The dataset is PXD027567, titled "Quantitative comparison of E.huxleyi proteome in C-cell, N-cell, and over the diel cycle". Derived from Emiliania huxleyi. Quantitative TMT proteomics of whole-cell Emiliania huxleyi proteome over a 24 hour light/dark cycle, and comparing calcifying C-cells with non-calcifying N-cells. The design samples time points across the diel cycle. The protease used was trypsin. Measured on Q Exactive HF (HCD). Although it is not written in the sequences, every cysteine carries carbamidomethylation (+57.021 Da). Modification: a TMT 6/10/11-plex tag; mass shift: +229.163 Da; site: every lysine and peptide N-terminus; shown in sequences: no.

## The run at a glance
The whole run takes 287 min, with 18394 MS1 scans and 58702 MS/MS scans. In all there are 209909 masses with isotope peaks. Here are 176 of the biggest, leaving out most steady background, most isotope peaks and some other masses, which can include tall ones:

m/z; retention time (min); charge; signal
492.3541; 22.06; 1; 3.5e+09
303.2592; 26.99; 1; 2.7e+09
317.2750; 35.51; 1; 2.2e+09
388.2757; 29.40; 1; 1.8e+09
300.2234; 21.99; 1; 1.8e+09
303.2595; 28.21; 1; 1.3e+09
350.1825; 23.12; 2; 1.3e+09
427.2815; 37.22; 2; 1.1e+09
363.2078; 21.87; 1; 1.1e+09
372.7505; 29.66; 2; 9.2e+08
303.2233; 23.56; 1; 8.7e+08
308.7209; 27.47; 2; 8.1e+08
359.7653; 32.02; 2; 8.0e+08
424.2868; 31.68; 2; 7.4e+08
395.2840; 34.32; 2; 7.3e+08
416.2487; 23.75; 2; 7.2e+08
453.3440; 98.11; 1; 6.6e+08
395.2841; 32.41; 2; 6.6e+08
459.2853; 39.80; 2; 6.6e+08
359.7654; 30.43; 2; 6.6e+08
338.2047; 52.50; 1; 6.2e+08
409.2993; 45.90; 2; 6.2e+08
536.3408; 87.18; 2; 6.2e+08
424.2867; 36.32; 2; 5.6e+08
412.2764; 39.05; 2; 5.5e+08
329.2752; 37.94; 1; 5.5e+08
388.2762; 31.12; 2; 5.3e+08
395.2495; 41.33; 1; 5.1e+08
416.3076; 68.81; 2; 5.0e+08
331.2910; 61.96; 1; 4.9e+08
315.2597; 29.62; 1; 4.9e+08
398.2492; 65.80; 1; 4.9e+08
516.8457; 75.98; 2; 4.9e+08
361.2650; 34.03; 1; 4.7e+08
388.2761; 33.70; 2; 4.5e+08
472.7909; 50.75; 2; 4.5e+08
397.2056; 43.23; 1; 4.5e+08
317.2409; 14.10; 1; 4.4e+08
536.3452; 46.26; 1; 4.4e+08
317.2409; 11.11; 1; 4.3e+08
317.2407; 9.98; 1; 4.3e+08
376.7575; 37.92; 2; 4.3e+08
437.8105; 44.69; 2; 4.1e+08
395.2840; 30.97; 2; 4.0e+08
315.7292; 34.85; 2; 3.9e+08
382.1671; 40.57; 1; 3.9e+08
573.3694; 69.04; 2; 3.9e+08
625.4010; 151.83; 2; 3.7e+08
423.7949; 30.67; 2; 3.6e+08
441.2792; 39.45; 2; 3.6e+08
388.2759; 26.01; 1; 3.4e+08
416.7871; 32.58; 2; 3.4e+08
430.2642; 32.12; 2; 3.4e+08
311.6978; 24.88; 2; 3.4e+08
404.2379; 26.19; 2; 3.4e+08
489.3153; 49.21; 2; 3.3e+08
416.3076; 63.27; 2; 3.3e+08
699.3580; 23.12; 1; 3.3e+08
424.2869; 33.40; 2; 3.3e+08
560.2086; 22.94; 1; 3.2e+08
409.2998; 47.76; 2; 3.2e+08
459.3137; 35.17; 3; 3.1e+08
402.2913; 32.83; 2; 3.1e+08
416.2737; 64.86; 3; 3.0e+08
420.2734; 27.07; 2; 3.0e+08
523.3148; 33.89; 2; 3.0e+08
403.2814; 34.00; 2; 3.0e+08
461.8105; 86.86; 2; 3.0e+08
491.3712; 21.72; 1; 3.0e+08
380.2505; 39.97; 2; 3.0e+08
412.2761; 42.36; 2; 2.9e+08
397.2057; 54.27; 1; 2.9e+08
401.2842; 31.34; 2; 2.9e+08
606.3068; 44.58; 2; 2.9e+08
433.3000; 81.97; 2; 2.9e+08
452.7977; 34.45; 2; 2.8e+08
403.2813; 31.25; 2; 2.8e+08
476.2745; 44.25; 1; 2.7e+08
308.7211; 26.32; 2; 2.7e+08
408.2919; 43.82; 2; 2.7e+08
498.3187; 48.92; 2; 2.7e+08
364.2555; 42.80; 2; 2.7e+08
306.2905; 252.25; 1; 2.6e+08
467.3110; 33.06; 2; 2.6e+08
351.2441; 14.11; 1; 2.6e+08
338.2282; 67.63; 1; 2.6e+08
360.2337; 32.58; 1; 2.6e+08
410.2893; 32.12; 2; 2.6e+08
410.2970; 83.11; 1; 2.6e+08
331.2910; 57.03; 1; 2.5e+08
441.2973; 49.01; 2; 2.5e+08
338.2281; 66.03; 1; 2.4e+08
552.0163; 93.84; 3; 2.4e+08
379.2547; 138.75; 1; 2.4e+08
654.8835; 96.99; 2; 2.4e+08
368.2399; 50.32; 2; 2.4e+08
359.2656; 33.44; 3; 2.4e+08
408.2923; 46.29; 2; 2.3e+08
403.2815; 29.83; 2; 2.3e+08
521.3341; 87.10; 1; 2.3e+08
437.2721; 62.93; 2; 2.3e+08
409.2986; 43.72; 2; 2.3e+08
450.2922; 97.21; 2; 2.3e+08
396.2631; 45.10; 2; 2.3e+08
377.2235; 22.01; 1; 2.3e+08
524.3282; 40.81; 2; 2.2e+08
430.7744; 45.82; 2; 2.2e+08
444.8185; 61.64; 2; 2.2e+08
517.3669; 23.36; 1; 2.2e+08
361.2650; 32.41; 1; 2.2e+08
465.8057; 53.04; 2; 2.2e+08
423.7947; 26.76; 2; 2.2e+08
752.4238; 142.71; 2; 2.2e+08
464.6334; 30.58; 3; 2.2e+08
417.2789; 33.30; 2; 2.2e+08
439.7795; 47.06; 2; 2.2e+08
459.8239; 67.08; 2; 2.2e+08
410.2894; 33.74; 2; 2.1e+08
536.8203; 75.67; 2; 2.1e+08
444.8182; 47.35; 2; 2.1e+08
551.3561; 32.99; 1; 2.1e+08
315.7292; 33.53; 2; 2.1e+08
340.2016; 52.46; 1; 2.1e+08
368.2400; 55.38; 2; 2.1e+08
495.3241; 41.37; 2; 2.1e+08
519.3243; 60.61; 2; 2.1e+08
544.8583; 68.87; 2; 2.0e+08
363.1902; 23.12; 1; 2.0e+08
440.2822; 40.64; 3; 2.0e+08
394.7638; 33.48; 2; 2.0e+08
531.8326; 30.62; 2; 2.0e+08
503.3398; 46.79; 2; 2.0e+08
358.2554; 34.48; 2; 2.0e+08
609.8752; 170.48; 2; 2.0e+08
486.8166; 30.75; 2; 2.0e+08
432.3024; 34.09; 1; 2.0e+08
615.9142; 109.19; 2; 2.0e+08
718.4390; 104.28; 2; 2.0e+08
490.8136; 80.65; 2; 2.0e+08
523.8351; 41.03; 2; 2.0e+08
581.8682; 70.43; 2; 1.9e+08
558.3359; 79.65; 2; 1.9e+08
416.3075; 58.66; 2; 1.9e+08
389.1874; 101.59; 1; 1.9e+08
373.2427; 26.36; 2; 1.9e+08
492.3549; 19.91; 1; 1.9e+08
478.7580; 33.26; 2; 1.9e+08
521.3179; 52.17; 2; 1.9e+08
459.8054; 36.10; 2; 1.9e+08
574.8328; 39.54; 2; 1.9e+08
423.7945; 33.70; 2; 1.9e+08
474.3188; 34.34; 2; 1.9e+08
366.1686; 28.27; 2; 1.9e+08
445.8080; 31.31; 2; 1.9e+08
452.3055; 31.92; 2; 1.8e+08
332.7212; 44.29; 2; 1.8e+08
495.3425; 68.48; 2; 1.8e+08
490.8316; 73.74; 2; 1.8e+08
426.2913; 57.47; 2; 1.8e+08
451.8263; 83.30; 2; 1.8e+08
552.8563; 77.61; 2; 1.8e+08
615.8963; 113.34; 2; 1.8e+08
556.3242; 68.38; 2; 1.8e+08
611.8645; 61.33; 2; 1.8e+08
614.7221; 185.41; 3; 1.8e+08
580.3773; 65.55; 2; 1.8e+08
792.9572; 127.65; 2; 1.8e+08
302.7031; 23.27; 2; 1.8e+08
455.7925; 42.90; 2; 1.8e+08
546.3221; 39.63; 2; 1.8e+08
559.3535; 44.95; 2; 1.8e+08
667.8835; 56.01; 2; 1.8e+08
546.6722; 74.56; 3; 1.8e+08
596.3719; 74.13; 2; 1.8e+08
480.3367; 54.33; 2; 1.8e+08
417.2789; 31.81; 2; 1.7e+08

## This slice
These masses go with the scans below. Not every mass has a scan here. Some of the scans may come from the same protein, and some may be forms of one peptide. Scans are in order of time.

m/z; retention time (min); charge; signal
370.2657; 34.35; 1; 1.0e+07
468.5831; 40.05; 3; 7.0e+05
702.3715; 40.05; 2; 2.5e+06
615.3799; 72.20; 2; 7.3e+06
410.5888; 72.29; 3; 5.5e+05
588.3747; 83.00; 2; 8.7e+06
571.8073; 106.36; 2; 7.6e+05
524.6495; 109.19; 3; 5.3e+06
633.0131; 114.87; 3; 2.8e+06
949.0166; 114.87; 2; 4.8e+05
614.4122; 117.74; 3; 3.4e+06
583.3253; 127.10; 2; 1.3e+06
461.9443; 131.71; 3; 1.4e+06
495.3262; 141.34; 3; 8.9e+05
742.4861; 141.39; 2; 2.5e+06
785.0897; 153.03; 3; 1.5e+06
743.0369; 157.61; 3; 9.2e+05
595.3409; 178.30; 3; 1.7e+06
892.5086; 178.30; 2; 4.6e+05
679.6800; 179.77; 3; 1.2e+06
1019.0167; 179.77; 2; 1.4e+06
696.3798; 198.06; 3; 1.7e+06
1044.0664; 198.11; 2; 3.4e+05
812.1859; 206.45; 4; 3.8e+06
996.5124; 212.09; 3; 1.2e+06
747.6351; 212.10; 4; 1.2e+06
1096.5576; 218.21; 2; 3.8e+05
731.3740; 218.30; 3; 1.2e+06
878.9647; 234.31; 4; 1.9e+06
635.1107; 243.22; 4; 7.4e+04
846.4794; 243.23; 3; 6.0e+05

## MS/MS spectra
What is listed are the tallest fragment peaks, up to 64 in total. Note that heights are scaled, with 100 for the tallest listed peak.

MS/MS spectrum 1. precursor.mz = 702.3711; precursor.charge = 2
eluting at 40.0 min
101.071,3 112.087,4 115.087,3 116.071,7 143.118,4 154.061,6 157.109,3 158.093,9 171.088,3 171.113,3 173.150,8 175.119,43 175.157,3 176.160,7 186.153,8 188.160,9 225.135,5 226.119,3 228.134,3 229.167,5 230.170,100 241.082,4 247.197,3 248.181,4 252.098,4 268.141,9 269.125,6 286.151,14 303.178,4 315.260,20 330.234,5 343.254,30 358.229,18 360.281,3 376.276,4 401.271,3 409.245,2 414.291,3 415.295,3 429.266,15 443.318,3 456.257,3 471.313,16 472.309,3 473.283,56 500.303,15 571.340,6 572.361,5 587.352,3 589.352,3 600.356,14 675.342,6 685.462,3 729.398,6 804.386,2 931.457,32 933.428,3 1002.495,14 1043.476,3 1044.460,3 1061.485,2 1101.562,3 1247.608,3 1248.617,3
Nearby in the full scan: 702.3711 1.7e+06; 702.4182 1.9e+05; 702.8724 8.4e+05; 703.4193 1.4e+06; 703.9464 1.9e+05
Candidate: LQEESDAVQR (confidence 0.99)
Peak annotations:
  175.119 y1
  303.178 y2
  473.283 y4
  675.342 y6
  804.386 y7
  933.428 y8
  1061.485 y9
  343.254 b1
  471.313 b2
  600.356 b3
  729.398 b4
  931.457 b6
  1002.495 b7
  1101.562 b8
  157.109 y1-18
  158.093 y1-17
  286.151 y2-17
  456.257 y4-17
  1043.476 y9-18
  1044.460 y9-17
  315.260 a1
  443.318 a2
  572.361 a3
  143.118 int. AV-28
  171.113 int. AV
  228.134 int. VQ
  101.071 Q immonium
  112.087 R-17 immonium
  230.170 whole tag

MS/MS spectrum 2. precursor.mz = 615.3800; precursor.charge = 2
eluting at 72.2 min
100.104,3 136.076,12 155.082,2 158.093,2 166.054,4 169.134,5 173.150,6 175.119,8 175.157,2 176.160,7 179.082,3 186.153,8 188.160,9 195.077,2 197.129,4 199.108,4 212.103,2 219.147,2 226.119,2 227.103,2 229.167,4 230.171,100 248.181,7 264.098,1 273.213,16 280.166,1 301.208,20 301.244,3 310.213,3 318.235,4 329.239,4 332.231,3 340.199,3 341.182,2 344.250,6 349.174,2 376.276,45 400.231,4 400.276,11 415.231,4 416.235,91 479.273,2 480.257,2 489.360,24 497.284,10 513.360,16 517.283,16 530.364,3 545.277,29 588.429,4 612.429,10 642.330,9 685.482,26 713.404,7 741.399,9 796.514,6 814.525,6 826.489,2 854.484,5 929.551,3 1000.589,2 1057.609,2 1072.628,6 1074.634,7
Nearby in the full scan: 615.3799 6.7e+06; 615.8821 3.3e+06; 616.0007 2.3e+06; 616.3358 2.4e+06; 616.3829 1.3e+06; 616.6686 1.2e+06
Candidate: ADEPVLK (confidence 0.99)
Peak annotations:
  376.276 y1
  489.360 y2
  588.429 y3
  685.482 y4
  814.525 y5
  929.551 y6
  301.208 b1
  416.235 b2
  545.277 b3
  642.330 b4
  741.399 b5
  854.484 b6
  796.514 y5-18
  273.213 a1
  517.283 a3
  713.404 a5
  826.489 a6
  169.134 int. PV-28
  197.129 int. PV
  199.108 int. EP-28
  227.103 int. EP
  310.213 int. PVL
  230.171 whole tag

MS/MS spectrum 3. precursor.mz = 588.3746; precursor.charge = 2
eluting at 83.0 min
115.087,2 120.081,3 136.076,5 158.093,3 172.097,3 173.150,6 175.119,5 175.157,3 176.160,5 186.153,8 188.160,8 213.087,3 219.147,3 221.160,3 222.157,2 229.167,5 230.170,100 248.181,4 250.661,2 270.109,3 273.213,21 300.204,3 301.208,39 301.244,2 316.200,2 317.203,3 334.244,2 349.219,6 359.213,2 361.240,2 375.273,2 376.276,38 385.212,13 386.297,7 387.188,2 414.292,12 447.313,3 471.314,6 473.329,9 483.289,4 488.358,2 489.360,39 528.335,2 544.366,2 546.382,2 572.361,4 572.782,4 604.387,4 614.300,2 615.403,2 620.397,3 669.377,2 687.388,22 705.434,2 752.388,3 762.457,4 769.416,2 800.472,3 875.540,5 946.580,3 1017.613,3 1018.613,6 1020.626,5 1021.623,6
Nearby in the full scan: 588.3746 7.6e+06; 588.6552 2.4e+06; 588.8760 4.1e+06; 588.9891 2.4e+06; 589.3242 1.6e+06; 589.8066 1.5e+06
Candidate: ALGTDIK (confidence 0.99)
Peak annotations:
  376.276 y1
  489.360 y2
  604.387 y3
  705.434 y4
  762.457 y5
  875.540 y6
  301.208 b1
  414.292 b2
  471.314 b3
  572.361 b4
  687.388 b5
  800.472 b6
  669.377 b5-18
  273.213 a1
  386.297 a2
  544.366 a4
  387.188 int. LGTD
  230.170 whole tag

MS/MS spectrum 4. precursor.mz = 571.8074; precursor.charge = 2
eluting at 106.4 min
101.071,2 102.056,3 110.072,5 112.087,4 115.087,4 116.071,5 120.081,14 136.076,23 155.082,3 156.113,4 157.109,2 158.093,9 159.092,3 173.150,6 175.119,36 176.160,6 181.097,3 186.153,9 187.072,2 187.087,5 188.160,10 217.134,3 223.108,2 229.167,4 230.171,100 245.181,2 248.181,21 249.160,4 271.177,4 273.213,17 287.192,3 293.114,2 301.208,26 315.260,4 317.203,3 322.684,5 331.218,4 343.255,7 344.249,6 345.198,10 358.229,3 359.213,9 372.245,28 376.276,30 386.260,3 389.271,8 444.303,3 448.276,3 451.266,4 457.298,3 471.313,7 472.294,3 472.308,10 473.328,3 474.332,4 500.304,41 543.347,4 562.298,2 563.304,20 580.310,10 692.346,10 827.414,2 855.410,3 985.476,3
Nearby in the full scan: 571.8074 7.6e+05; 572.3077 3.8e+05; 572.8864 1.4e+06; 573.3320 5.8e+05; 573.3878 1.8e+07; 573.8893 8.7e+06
Candidate: AFDEYIR (confidence 0.50); alternatively AFDEYLR (confidence 0.50)
The sequence fits with Ile and with Leu.
Peak annotations under the best match:
  175.119 y1
  451.266 y3
  580.310 y4
  301.208 b1
  448.276 b2
  563.304 b3
  692.346 b4
  855.410 b5
  157.109 y1-18
  158.093 y1-17
  271.177 y2-17
  562.298 y4-18
  273.213 a1
  827.414 a5
  102.056 E immonium
  112.087 R-17 immonium
  120.081 F immonium
  136.076 Y immonium
  230.171 whole tag

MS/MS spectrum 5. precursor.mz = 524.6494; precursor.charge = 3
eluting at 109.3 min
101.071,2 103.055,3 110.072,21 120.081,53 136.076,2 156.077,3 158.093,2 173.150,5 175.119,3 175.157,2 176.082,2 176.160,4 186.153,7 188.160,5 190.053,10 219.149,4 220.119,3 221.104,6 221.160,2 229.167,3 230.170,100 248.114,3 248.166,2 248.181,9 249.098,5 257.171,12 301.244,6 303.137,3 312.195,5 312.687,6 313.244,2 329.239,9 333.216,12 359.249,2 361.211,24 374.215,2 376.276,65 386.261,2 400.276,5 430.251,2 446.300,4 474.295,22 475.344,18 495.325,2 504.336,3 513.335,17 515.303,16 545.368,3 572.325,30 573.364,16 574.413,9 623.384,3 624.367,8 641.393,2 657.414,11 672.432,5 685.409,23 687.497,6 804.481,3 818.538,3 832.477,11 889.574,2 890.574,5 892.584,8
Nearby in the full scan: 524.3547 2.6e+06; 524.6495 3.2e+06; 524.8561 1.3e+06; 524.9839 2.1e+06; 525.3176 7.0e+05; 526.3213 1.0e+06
Candidate: VADGLFVQHK (confidence 0.99)
Peak annotations:
  376.276 y1
  513.335 y2
  257.171 y2^2
  641.393 y3
  329.239 b1
  400.276 b2
  515.303 b3
  572.325 b4
  685.409 b5
  832.477 b6
  359.249 y1-17
  495.325 y2-18
  623.384 y3-18
  624.367 y3-17
  312.687 y3-17^2
  301.244 a1
  657.414 a5
  804.481 a6
  101.071 Q immonium
  110.072 H immonium
  120.081 F immonium
  230.170 whole tag

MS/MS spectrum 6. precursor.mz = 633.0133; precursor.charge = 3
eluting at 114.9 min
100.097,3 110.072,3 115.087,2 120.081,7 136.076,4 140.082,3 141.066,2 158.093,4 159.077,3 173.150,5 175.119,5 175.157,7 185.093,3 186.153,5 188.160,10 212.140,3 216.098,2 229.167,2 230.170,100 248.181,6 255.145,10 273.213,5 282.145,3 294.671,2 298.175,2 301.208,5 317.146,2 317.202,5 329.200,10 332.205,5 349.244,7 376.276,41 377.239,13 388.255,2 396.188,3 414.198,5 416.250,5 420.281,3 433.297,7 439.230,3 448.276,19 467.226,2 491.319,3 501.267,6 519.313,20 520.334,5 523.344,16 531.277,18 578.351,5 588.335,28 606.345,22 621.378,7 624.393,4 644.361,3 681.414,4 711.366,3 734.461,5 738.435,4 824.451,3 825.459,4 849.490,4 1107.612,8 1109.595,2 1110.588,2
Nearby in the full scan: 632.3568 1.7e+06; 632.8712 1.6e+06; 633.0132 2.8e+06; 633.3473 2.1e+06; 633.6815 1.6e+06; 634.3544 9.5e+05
Candidate: FAASPPSGGASGGTFK (confidence 0.99)
Peak annotations:
  376.276 y1
  523.344 y2
  624.393 y3
  681.414 y4
  738.435 y5
  377.239 b1
  448.276 b2
  519.313 b3
  606.345 b4
  332.205 y4-18^2
  588.335 b4-18
  349.244 a1
  420.281 a2
  491.319 a3
  578.351 a4
  216.098 int. GAS
  282.145 int. SPP
  396.188 int. PPSGG
  467.226 int. PPSGGA
  120.081 F immonium
  230.170 whole tag

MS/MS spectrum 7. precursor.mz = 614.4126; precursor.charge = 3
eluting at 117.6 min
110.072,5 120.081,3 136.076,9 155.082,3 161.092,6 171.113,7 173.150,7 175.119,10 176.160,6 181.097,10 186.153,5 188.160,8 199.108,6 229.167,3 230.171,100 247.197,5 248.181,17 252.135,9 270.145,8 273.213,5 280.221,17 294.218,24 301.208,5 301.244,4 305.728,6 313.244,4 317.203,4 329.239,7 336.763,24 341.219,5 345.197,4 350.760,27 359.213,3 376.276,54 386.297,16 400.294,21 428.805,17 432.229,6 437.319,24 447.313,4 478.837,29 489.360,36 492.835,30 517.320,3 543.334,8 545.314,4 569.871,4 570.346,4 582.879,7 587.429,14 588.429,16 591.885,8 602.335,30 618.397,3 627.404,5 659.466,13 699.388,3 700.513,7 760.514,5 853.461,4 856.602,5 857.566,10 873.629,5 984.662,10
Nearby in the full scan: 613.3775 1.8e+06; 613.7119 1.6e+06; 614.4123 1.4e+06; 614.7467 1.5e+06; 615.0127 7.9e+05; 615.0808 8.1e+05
Candidate: KLVGQPTAVLK (confidence 0.99)
Peak annotations:
  376.276 y1
  489.360 y2
  588.429 y3
  659.466 y4
  760.514 y5
  857.566 y6
  587.429 b1
  294.218 b1^2
  700.513 b2
  350.760 b2^2
  400.294 b3^2
  856.602 b4
  428.805 b4^2
  984.662 b5
  492.835 b5^2
  591.885 b7^2
  627.404 b8^2
  582.879 b7-18^2
  618.397 b8-18^2
  171.113 int. AV
  181.097 int. PT-18
  199.108 int. PT
  252.135 int. PTA-18
  270.145 int. PTA
  230.171 whole tag

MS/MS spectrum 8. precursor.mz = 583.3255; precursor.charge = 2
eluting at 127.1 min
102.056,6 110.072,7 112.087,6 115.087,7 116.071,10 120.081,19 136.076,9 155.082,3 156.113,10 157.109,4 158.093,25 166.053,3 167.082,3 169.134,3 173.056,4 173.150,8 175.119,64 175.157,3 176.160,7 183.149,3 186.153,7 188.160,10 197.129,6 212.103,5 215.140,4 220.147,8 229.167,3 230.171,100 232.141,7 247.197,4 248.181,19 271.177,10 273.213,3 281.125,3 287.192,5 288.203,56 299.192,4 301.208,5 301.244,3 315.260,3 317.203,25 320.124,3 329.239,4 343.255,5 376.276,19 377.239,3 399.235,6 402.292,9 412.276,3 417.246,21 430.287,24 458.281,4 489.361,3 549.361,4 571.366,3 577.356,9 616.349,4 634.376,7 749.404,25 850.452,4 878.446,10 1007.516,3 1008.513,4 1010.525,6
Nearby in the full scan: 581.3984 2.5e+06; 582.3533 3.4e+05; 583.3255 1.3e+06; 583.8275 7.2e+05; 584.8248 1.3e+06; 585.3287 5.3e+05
Candidate: SLFGDELR (confidence 0.99)
Peak annotations:
  175.119 y1
  288.203 y2
  417.246 y3
  317.203 b1
  430.287 b2
  577.356 b3
  634.376 b4
  749.404 b5
  878.446 b6
  157.109 y1-18
  158.093 y1-17
  271.177 y2-17
  399.235 y3-18
  412.276 b2-18
  402.292 a2
  549.361 a3
  850.452 a6
  173.056 int. GD
  320.124 int. FGD
  102.056 E immonium
  112.087 R-17 immonium
  120.081 F immonium
  230.171 whole tag

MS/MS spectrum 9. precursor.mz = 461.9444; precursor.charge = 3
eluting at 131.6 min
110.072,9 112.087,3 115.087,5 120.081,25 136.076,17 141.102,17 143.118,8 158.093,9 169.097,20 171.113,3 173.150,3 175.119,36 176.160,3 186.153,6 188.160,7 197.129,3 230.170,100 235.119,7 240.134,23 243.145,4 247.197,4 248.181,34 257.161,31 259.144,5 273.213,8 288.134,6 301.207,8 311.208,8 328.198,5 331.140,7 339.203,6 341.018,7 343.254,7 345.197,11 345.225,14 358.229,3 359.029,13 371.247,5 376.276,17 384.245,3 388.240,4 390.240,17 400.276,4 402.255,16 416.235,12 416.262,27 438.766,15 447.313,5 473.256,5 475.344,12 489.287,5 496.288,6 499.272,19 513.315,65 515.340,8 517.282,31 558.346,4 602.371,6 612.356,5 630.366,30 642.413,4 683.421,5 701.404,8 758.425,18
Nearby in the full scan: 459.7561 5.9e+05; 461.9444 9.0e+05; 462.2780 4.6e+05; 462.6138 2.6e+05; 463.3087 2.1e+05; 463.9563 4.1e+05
Candidate: DATLAGLPAAVR (confidence 0.99)
Peak annotations:
  175.119 y1
  345.225 y3
  416.262 y4
  513.315 y5
  257.161 y5^2
  683.421 y7
  345.197 b1
  416.235 b2
  517.282 b3
  630.366 b4
  701.404 b5
  758.425 b6
  158.093 y1-17
  328.198 y3-17
  496.288 y5-17
  499.272 b3-18
  612.356 b4-18
  388.240 a2
  489.287 a3
  602.371 a4
  141.102 int. PA-28
  143.118 int. GL-28
  169.097 int. PA
  171.113 int. GL
  240.134 int. PAA
  339.203 int. AGLP
  112.087 R-17 immonium
  230.170 whole tag

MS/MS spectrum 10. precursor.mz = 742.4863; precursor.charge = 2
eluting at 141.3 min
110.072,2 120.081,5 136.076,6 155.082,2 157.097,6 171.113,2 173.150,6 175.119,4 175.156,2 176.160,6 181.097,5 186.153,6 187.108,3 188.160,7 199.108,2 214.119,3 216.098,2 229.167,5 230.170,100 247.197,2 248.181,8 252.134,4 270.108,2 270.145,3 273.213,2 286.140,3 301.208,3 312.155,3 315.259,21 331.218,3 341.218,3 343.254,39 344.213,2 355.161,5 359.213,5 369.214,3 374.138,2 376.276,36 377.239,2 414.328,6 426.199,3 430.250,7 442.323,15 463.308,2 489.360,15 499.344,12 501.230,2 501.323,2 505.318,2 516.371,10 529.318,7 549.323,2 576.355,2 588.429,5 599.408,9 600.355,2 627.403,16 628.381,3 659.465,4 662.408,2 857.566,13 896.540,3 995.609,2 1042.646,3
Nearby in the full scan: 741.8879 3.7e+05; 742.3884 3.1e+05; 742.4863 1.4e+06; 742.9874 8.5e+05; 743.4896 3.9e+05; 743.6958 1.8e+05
Against scan 7, the neutral mass is about 357.26 Da lighter. Recurring here: that scan's y1, y2, y3, y4 and y6. Shifted by that mass: scan 7's b2 to 343.254 (b1 here), b4 to 499.344 (b3 here), b5 to 627.403 (b4 here).
Candidate: LVGQPTAVLK (confidence 0.99)
Peak annotations:
  376.276 y1
  489.360 y2
  588.429 y3
  659.465 y4
  857.566 y6
  1042.646 y8
  343.254 b1
  442.323 b2
  499.344 b3
  627.403 b4
  896.540 b7
  995.609 b8
  315.259 a1
  414.328 a2
  599.408 a4
  157.097 int. VG
  171.113 int. AV
  181.097 int. PT-18
  199.108 int. PT
  252.134 int. PTA-18
  270.145 int. PTA
  369.214 int. PTAV
  230.170 whole tag

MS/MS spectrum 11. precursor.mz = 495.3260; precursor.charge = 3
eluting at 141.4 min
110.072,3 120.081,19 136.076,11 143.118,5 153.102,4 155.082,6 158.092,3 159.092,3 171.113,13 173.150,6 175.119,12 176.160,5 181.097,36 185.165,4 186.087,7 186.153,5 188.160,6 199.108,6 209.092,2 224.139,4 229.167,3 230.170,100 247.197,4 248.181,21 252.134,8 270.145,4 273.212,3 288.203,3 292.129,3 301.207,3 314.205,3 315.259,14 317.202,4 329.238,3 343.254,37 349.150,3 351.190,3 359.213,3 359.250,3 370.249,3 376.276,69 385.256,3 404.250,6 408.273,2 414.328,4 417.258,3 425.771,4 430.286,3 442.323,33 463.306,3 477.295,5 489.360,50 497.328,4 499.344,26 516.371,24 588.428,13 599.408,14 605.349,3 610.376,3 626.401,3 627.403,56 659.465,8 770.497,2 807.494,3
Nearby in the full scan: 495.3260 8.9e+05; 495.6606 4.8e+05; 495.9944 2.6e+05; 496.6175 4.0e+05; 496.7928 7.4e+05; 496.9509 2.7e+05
The same neutral mass as scan 10, in a different charge state and at about the same time. The peaks in common include scan 10's b1, b2, b3, b4, y1, y2, y3 and y4.
Candidate: LVGQPTAVLK (confidence 0.99)
Peak annotations:
  376.276 y1
  489.360 y2
  588.428 y3
  659.465 y4
  343.254 b1
  442.323 b2
  499.344 b3
  627.403 b4
  359.250 y1-17
  610.376 b4-17
  807.494 b6-18
  315.259 a1
  414.328 a2
  599.408 a4
  143.118 int. AV-28
  158.092 int. GQ-28
  171.113 int. AV
  181.097 int. PT-18
  186.087 int. GQ
  199.108 int. PT
  252.134 int. PTA-18
  270.145 int. PTA
  230.170 whole tag

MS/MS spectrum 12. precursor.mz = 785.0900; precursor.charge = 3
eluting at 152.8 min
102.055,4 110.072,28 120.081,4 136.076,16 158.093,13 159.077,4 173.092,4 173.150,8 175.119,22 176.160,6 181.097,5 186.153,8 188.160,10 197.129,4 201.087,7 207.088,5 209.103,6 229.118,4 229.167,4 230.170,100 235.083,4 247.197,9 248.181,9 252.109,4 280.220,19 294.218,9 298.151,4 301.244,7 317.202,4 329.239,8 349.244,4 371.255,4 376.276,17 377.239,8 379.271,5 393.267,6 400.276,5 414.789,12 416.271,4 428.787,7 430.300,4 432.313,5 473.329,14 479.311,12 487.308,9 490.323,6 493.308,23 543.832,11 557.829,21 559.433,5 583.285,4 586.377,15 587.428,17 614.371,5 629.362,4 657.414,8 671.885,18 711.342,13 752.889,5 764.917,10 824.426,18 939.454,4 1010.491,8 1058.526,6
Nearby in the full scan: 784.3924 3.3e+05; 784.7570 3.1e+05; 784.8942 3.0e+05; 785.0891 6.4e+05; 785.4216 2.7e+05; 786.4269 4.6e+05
Candidate: KPTAEELDADLGAYTSGR as its M+1 isotope (confidence 0.99)
Peak annotations:
  175.119 y1
  583.285 y5
  711.342 y7
  824.426 y8
  939.454 y9
  1010.491 y10
  587.428 b1
  294.218 b1^2
  393.267 b3^2
  428.787 b4^2
  493.308 b5^2
  557.829 b6^2
  614.371 b7^2
  671.885 b8^2
  764.917 b10^2
  158.093 y1-17
  559.433 a1
  102.055 E immonium
  136.076 Y immonium
  230.170 whole tag

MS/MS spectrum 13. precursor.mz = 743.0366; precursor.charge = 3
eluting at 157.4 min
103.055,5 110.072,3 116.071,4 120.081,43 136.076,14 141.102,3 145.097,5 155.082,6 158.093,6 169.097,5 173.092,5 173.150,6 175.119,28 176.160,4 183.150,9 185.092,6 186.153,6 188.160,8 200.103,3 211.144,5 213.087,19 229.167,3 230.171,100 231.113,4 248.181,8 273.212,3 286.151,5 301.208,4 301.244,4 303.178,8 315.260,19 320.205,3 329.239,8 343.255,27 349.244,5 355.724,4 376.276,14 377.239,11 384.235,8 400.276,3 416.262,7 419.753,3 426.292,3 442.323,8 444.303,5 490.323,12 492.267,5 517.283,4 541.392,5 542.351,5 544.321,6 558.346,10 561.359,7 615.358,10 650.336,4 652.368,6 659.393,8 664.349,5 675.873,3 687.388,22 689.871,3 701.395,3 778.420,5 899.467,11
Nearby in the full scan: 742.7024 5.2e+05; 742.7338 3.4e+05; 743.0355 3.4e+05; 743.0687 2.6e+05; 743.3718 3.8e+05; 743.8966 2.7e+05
Candidate: LTNEPDFTADDYAQIQR as its M+1 isotope (confidence 0.99)
Peak annotations:
  175.119 y1
  303.178 y2
  416.262 y3
  544.321 y4
  615.358 y5
  778.420 y6
  343.255 b1
  444.303 b2
  558.346 b3
  687.388 b4
  899.467 b6
  158.093 y1-17
  286.151 y2-17
  426.292 b2-18
  315.260 a1
  659.393 a4
  120.081 F immonium
  136.076 Y immonium
  230.171 whole tag

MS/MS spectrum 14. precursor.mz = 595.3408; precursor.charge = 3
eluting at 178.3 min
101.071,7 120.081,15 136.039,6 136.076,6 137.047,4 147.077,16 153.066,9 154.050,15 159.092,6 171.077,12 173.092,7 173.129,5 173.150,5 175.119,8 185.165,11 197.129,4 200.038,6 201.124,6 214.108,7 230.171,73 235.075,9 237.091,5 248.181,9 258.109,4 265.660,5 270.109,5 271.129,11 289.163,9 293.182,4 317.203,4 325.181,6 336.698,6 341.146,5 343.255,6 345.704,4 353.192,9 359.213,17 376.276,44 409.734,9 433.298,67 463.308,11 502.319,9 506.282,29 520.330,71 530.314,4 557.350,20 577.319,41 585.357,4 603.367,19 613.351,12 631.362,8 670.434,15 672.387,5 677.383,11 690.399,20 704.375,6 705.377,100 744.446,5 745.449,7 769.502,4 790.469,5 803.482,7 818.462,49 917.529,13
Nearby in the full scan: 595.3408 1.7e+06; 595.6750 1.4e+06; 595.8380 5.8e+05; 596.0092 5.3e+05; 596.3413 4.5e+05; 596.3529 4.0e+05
Candidate: EFAQLVLSM[+15.9949]SGK (confidence 0.99)
Peak annotations:
  376.276 y1
  433.298 y2
  520.330 y3
  359.213 b1
  506.282 b2
  577.319 b3
  705.377 b4
  818.462 b5
  917.529 b6
  502.319 y3-18
  603.367 y4-64
  325.181 y4-18^2
  690.399 y5-64
  803.482 y6-64
  677.383 a4
  790.469 a5
  173.129 int. LS-28
  201.124 int. LS
  235.075 int. SM[+15.9949]
  101.071 Q immonium
  120.081 F immonium
  230.171 whole tag

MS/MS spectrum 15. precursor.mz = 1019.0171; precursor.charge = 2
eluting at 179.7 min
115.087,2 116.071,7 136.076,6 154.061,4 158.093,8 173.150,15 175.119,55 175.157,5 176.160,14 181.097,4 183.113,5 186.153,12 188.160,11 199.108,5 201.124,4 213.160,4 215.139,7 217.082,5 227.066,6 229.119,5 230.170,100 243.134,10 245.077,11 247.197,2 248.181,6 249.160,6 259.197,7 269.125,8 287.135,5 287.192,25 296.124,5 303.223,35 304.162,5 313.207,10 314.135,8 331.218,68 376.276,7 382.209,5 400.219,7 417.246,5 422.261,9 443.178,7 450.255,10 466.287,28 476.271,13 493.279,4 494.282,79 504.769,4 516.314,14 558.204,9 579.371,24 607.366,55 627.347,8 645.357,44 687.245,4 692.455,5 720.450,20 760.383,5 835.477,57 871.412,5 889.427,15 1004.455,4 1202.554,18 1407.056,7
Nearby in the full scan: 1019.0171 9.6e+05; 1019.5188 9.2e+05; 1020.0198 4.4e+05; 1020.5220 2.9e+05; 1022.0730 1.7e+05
Candidate: TYLLDPTDEDEVLER (confidence 0.99)
Peak annotations:
  175.119 y1
  304.162 y2
  417.246 y3
  516.314 y4
  645.357 y5
  760.383 y6
  889.427 y7
  1004.455 y8
  1202.554 y10
  331.218 b1
  494.282 b2
  607.366 b3
  720.450 b4
  835.477 b5
  158.093 y1-17
  287.135 y2-17
  400.219 y3-17
  627.347 y5-18
  871.412 y7-18
  476.271 b2-18
  303.223 a1
  466.287 a2
  579.371 a3
  692.455 a4
  181.097 int. PT-18
  199.108 int. PT
  201.124 int. LD-28
  213.160 int. VL
  215.139 int. LE-28
  217.082 int. TD
  227.066 int. DE-18
  229.119 int. LD
  243.134 int. LE
  245.077 int. DE
  296.124 int. DPT-18
  314.135 int. DPT
  443.178 int. PTDE
  558.204 int. PTDED
  687.245 int. PTDEDE
  136.076 Y immonium
  230.170 whole tag

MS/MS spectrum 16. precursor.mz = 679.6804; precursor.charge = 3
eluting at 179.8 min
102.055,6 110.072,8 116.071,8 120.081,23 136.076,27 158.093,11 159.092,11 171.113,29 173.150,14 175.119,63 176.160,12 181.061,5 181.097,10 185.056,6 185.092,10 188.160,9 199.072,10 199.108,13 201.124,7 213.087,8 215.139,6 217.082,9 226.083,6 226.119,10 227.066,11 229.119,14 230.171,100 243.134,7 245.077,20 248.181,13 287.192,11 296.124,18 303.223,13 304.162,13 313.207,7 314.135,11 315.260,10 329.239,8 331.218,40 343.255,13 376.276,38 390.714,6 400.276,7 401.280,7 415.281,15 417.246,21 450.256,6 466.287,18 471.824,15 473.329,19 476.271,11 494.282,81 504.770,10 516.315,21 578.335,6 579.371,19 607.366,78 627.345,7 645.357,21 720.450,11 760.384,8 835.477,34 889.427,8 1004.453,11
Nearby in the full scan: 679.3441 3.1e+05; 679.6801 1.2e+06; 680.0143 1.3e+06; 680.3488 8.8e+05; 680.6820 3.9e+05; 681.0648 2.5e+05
Same neutral mass as scan 15, in a different charge state and at about the same time. The peaks in common include scan 15's y1, y2, y3, y4, y5, y6, y7 and y8.
Candidate: TYLLDPTDEDEVLER (confidence 0.99)
Peak annotations:
  175.119 y1
  304.162 y2
  417.246 y3
  516.315 y4
  645.357 y5
  760.384 y6
  889.427 y7
  1004.453 y8
  331.218 b1
  494.282 b2
  607.366 b3
  720.450 b4
  835.477 b5
  158.093 y1-17
  627.345 y5-18
  476.271 b2-18
  303.223 a1
  466.287 a2
  579.371 a3
  171.113 int. PT-28
  181.097 int. PT-18
  185.092 int. DP-28
  199.072 int. TD-18
  199.108 int. PT
  201.124 int. LD-28
  213.087 int. DP
  215.139 int. LE-28
  217.082 int. TD
  227.066 int. DE-18
  229.119 int. LD
  243.134 int. LE
  245.077 int. DE
  296.124 int. DPT-18
  314.135 int. DPT
  102.055 E immonium
  136.076 Y immonium
  230.171 whole tag

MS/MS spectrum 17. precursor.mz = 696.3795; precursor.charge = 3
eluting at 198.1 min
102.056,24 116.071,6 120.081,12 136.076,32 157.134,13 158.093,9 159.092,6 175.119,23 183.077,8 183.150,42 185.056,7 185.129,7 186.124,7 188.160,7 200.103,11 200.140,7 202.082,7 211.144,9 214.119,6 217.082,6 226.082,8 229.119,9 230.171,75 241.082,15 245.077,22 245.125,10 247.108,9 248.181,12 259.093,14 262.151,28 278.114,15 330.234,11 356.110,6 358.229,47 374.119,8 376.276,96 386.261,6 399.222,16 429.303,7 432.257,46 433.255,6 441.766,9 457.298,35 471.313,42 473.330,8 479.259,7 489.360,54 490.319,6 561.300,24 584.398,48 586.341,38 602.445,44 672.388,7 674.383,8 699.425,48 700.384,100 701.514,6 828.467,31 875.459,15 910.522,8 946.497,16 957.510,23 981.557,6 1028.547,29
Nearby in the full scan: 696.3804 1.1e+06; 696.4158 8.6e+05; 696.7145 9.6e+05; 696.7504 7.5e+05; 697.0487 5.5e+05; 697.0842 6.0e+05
Candidate: QLLDEEAIASNIEGISR (confidence 0.99)
Peak annotations:
  175.119 y1
  262.151 y2
  432.257 y4
  561.300 y5
  674.383 y6
  875.459 y8
  946.497 y9
  358.229 b1
  471.313 b2
  584.398 b3
  699.425 b4
  828.467 b5
  957.510 b6
  1028.547 b7
  158.093 y1-17
  245.125 y2-17
  330.234 a1
  356.110 int. DEE-18
  374.119 int. DEE
  102.056 E immonium
  230.171 whole tag

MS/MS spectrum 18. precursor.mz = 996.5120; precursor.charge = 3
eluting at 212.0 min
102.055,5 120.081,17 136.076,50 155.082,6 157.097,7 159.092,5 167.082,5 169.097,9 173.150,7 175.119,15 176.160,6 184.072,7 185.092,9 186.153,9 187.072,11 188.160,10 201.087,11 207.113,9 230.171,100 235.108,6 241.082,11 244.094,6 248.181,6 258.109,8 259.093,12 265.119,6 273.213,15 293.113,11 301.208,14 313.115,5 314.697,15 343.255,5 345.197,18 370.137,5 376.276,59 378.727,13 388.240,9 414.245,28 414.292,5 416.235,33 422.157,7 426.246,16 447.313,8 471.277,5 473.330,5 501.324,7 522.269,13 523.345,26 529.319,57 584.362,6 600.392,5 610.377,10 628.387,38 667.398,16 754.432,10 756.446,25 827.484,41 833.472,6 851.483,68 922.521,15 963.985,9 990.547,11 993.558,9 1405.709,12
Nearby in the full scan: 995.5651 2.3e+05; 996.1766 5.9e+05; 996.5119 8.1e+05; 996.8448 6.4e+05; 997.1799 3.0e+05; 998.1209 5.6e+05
Candidate: DALVQAYEELSSGSGGEAAAPSGSFK as its M+1 isotope (confidence 0.99)
Peak annotations:
  376.276 y1
  523.345 y2
  610.377 y3
  667.398 y4
  754.432 y5
  851.483 y6
  426.246 y6^2
  922.521 y7
  993.558 y8
  345.197 b1
  416.235 b2
  529.319 b3
  628.387 b4
  756.446 b5
  827.484 b6
  990.547 b7
  833.472 y6-18
  388.240 a2
  501.324 a3
  600.392 a4
  157.097 int. PS-28
  167.082 int. PS-18
  169.097 int. AP
  185.092 int. PS
  187.072 int. GE
  201.087 int. EA
  207.113 int. AY-28
  235.108 int. AY
  241.082 int. EE-18
  244.094 int. GGE
  258.109 int. GEA
  259.093 int. EE
  265.119 int. YE-28
  293.113 int. YE
  422.157 int. YEE
  102.055 E immonium
  120.081 F immonium
  136.076 Y immonium
  230.171 whole tag

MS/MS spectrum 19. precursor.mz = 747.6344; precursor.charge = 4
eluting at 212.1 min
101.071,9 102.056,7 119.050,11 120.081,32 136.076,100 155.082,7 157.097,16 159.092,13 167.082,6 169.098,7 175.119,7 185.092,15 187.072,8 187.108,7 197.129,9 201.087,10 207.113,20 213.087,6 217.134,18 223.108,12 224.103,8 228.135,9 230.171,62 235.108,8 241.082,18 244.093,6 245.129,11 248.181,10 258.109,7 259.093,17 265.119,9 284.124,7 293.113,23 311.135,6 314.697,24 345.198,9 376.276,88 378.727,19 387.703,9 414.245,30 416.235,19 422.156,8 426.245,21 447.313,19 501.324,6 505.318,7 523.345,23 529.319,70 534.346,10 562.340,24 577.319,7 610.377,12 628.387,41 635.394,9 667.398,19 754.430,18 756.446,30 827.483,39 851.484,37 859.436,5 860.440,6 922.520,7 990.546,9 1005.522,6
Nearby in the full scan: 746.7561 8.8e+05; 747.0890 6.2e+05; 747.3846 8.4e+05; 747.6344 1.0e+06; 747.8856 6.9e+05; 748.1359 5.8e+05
Candidate: DALVQAYEELSSGSGGEAAAPSGSFK as its M+1 isotope (confidence 0.99)
Peak annotations:
  376.276 y1
  523.345 y2
  610.377 y3
  667.398 y4
  754.430 y5
  851.484 y6
  426.245 y6^2
  922.520 y7
  345.198 b1
  416.235 b2
  529.319 b3
  628.387 b4
  756.446 b5
  827.483 b6
  990.546 b7
  501.324 a3
  157.097 int. PS-28
  167.082 int. PS-18
  169.098 int. AP
  185.092 int. PS
  187.072 int. GE
  201.087 int. EA
  207.113 int. AY-28
  228.135 int. VQ
  235.108 int. AY
  241.082 int. EE-18
  244.093 int. GGE
  258.109 int. GEA
  259.093 int. EE
  265.119 int. YE-28
  293.113 int. YE
  422.156 int. YEE
  101.071 Q immonium
  102.056 E immonium
  120.081 F immonium
  136.076 Y immonium
  230.171 whole tag

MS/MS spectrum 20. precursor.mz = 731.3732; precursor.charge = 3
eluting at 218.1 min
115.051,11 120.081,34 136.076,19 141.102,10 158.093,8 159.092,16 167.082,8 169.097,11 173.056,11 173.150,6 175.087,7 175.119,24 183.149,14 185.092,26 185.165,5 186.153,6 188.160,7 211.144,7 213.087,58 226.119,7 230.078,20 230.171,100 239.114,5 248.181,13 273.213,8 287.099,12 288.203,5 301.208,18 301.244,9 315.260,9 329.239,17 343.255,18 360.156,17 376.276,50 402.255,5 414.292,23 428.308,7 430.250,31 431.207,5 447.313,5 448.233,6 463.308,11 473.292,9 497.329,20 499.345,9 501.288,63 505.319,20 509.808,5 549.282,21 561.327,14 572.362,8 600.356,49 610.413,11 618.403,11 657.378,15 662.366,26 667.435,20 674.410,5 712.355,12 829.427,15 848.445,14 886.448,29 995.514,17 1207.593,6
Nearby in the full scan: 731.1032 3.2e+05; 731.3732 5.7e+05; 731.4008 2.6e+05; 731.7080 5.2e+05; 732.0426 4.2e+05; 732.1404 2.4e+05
Candidate: AEAVGGDGVPDFWLTCLR (confidence 0.99)
Peak annotations:
  175.119 y1
  288.203 y2
  448.233 y3
  549.282 y4
  662.366 y5
  848.445 y6
  995.514 y7
  1207.593 y9
  301.208 b1
  430.250 b2
  501.288 b3
  600.356 b4
  657.378 b5
  829.427 b7
  886.448 b8
  158.093 y1-17
  431.207 y3-17
  273.213 a1
  402.255 a2
  473.292 a3
  572.362 a4
  230.078 int. GGD
  287.099 int. GGDG
  360.156 int. PDF
  120.081 F immonium
  159.092 W immonium
  230.171 whole tag

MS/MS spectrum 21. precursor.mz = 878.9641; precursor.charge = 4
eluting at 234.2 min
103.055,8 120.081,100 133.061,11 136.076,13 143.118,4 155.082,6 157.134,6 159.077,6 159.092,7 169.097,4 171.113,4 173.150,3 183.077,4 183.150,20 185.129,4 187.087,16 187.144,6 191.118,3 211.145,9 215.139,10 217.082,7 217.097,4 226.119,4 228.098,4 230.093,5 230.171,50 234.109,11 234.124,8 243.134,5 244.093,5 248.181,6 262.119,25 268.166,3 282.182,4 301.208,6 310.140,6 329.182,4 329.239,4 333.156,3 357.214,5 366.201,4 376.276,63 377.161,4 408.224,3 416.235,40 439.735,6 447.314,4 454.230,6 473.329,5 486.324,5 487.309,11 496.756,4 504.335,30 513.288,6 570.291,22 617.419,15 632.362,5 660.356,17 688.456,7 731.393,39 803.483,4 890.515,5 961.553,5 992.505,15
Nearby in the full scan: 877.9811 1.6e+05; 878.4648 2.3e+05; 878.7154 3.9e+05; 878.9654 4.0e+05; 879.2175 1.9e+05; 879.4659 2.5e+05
Candidate: ADPFAFNFSSAAGTPIAGDAVALEASDALQK as its M+2 isotope (confidence 0.90)
Peak annotations:
  376.276 y1
  504.335 y2
  617.419 y3
  688.456 y4
  803.483 y5
  890.515 y6
  961.553 y7
  301.208 b1
  416.235 b2
  513.288 b3
  660.356 b4
  731.393 b5
  992.505 b7
  486.324 y2-18
  487.309 y2-17
  632.362 a4
  143.118 int. AV-28
  157.134 int. IA-28
  159.077 int. SA
  171.113 int. AV
  183.150 int. PI-28
  185.129 int. IA
  211.145 int. PI
  215.139 int. LE-28
  234.124 int. FN-28
  243.134 int. LE
  244.093 int. AGD
  262.119 int. FN
  282.182 int. PIA
  333.156 int. AFN
  454.230 int. PIAGD
  120.081 F immonium
  230.171 whole tag

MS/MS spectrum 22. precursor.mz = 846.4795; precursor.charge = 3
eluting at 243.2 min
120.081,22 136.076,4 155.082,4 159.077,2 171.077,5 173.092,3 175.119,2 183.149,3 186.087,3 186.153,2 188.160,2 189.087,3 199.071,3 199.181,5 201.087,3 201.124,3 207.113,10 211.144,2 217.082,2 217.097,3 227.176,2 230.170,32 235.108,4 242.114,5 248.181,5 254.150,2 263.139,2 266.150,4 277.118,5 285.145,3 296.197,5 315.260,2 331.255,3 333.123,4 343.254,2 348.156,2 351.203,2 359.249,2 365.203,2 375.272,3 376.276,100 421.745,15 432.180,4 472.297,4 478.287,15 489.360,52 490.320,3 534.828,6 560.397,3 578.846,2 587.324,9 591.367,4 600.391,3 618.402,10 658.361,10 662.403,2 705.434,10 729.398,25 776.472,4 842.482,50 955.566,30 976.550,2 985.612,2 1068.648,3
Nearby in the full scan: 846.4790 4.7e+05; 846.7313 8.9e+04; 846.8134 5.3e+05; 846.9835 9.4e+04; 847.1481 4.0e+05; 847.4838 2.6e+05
Candidate: IEDAALLISTASFEAASEIK (confidence 0.99)
Peak annotations:
  376.276 y1
  489.360 y2
  618.402 y3
  705.434 y4
  776.472 y5
  976.550 y7
  343.254 b1
  472.297 b2
  587.324 b3
  658.361 b4
  729.398 b5
  842.482 b6
  955.566 b7
  1068.648 b8
  359.249 y1-17
  600.391 y3-18
  315.260 a1
  155.082 int. TA-18
  159.077 int. AS
  171.077 int. ST-18
  173.092 int. TA
  189.087 int. ST
  199.071 int. SE-18
  199.181 int. LL-28
  201.087 int. EA
  201.124 int. IS
  207.113 int. SF-28
  217.082 int. SE
  217.097 int. SF-18
  227.176 int. LL
  235.108 int. SF
  277.118 int. FE
  348.156 int. FEA
  120.081 F immonium
  230.170 whole tag

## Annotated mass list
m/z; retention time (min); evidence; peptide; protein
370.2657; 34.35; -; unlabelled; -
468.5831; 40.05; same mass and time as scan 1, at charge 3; LQEESDAVQR; FKBP3 basic tilted helix bundle domain-containing protein (A0A7S3TIF1)
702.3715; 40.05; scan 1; LQEESDAVQR; FKBP3 basic tilted helix bundle domain-containing protein (A0A7S3TIF1)
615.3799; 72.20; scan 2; ADEPVLK; FKBP3 basic tilted helix bundle domain-containing protein (A0A7S3TIF1)
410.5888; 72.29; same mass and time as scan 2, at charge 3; ADEPVLK; FKBP3 basic tilted helix bundle domain-containing protein (A0A7S3TIF1)
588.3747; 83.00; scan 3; ALGTDIK; FKBP3 basic tilted helix bundle domain-containing protein (A0A7S3TIF1)
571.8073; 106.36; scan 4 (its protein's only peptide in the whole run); AFDEYIR (I or L uncertain); GREB1-like circularly permuted SF2 helicase domain-containing protein (R1D1D9) (rests on one peptide)
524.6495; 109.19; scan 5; VADGLFVQHK; Chromatin target of PRMT1 protein C-terminal domain-containing protein (R1BW32)
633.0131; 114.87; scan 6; FAASPPSGGASGGTFK; FKBP3 basic tilted helix bundle domain-containing protein (A0A7S3TIF1)
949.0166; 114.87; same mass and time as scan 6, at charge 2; FAASPPSGGASGGTFK; FKBP3 basic tilted helix bundle domain-containing protein (A0A7S3TIF1)
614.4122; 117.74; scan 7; KLVGQPTAVLK; FKBP3 basic tilted helix bundle domain-containing protein (A0A7S3TIF1)
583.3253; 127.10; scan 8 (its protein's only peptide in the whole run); SLFGDELR; AAA+ ATPase domain-containing protein (R1F741) (rests on one peptide)
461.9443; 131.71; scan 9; DATLAGLPAAVR; FKBP3 basic tilted helix bundle domain-containing protein (A0A7S3TIF1)
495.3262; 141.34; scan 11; LVGQPTAVLK; FKBP3 basic tilted helix bundle domain-containing protein (A0A7S3TIF1)
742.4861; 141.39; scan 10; LVGQPTAVLK; FKBP3 basic tilted helix bundle domain-containing protein (A0A7S3TIF1)
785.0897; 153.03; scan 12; KPTAEELDADLGAYTSGR as its M+1 isotope; Chromatin target of PRMT1 protein C-terminal domain-containing protein (R1BW32)
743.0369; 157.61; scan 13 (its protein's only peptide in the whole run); LTNEPDFTADDYAQIQR as its M+1 isotope; DHPR (rests on one peptide)
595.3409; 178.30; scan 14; EFAQLVLSM[+15.9949]SGK; Chromatin target of PRMT1 protein C-terminal domain-containing protein (R1BW32)
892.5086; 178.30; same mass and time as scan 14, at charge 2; EFAQLVLSM[+15.9949]SGK; Chromatin target of PRMT1 protein C-terminal domain-containing protein (R1BW32)
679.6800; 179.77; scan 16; TYLLDPTDEDEVLER; FKBP3 basic tilted helix bundle domain-containing protein (A0A7S3TIF1)
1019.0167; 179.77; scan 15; TYLLDPTDEDEVLER; FKBP3 basic tilted helix bundle domain-containing protein (A0A7S3TIF1)
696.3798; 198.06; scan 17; QLLDEEAIASNIEGISR; tyrosine--tRNA ligase (R1DQ28)
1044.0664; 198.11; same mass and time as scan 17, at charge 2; QLLDEEAIASNIEGISR; tyrosine--tRNA ligase (R1DQ28)
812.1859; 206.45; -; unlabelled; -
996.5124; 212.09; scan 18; DALVQAYEELSSGSGGEAAAPSGSFK as its M+1 isotope; FKBP3 basic tilted helix bundle domain-containing protein (A0A7S3TIF1)
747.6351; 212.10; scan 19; DALVQAYEELSSGSGGEAAAPSGSFK as its M+1 isotope; FKBP3 basic tilted helix bundle domain-containing protein (A0A7S3TIF1)
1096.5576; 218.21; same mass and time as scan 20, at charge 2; AEAVGGDGVPDFWLTCLR; FKBP3 basic tilted helix bundle domain-containing protein (A0A7S3TIF1)
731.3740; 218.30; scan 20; AEAVGGDGVPDFWLTCLR; FKBP3 basic tilted helix bundle domain-containing protein (A0A7S3TIF1)
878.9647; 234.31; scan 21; ADPFAFNFSSAAGTPIAGDAVALEASDALQK as its M+2 isotope; FKBP3 basic tilted helix bundle domain-containing protein (A0A7S3TIF1)
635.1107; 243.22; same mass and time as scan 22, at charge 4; IEDAALLISTASFEAASEIK; tyrosine--tRNA ligase (R1DQ28)
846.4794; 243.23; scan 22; IEDAALLISTASFEAASEIK; tyrosine--tRNA ligase (R1DQ28)

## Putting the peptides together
- Scans 1, 2, 3, 6, 7, 9, 10, 11, 15, 16, 18, 19, 20 and 21: 11 peptides of FKBP3 basic tilted helix bundle domain-containing protein (EHUX00137_LOCUS39024, A0A7S3TIF1). These scans cover residues 36-46, 51-92, 119-149, 163-174, 183-192, 217-234, 246-252 and 290-311 of its 465 residues.
- Scans 5, 12 and 14: 3 peptides of Chromatin target of PRMT1 protein C-terminal domain-containing protein (EMIHUDRAFT_356638, R1BW32). These scans cover residues 40-49, 66-77 and 105-122 of its 137 residues.
- Scans 17 and 22: 2 peptides of tyrosine--tRNA ligase (EMIHUDRAFT_466998, R1DQ28). These scans cover residues 130-146 and 405-424 of its 439 residues.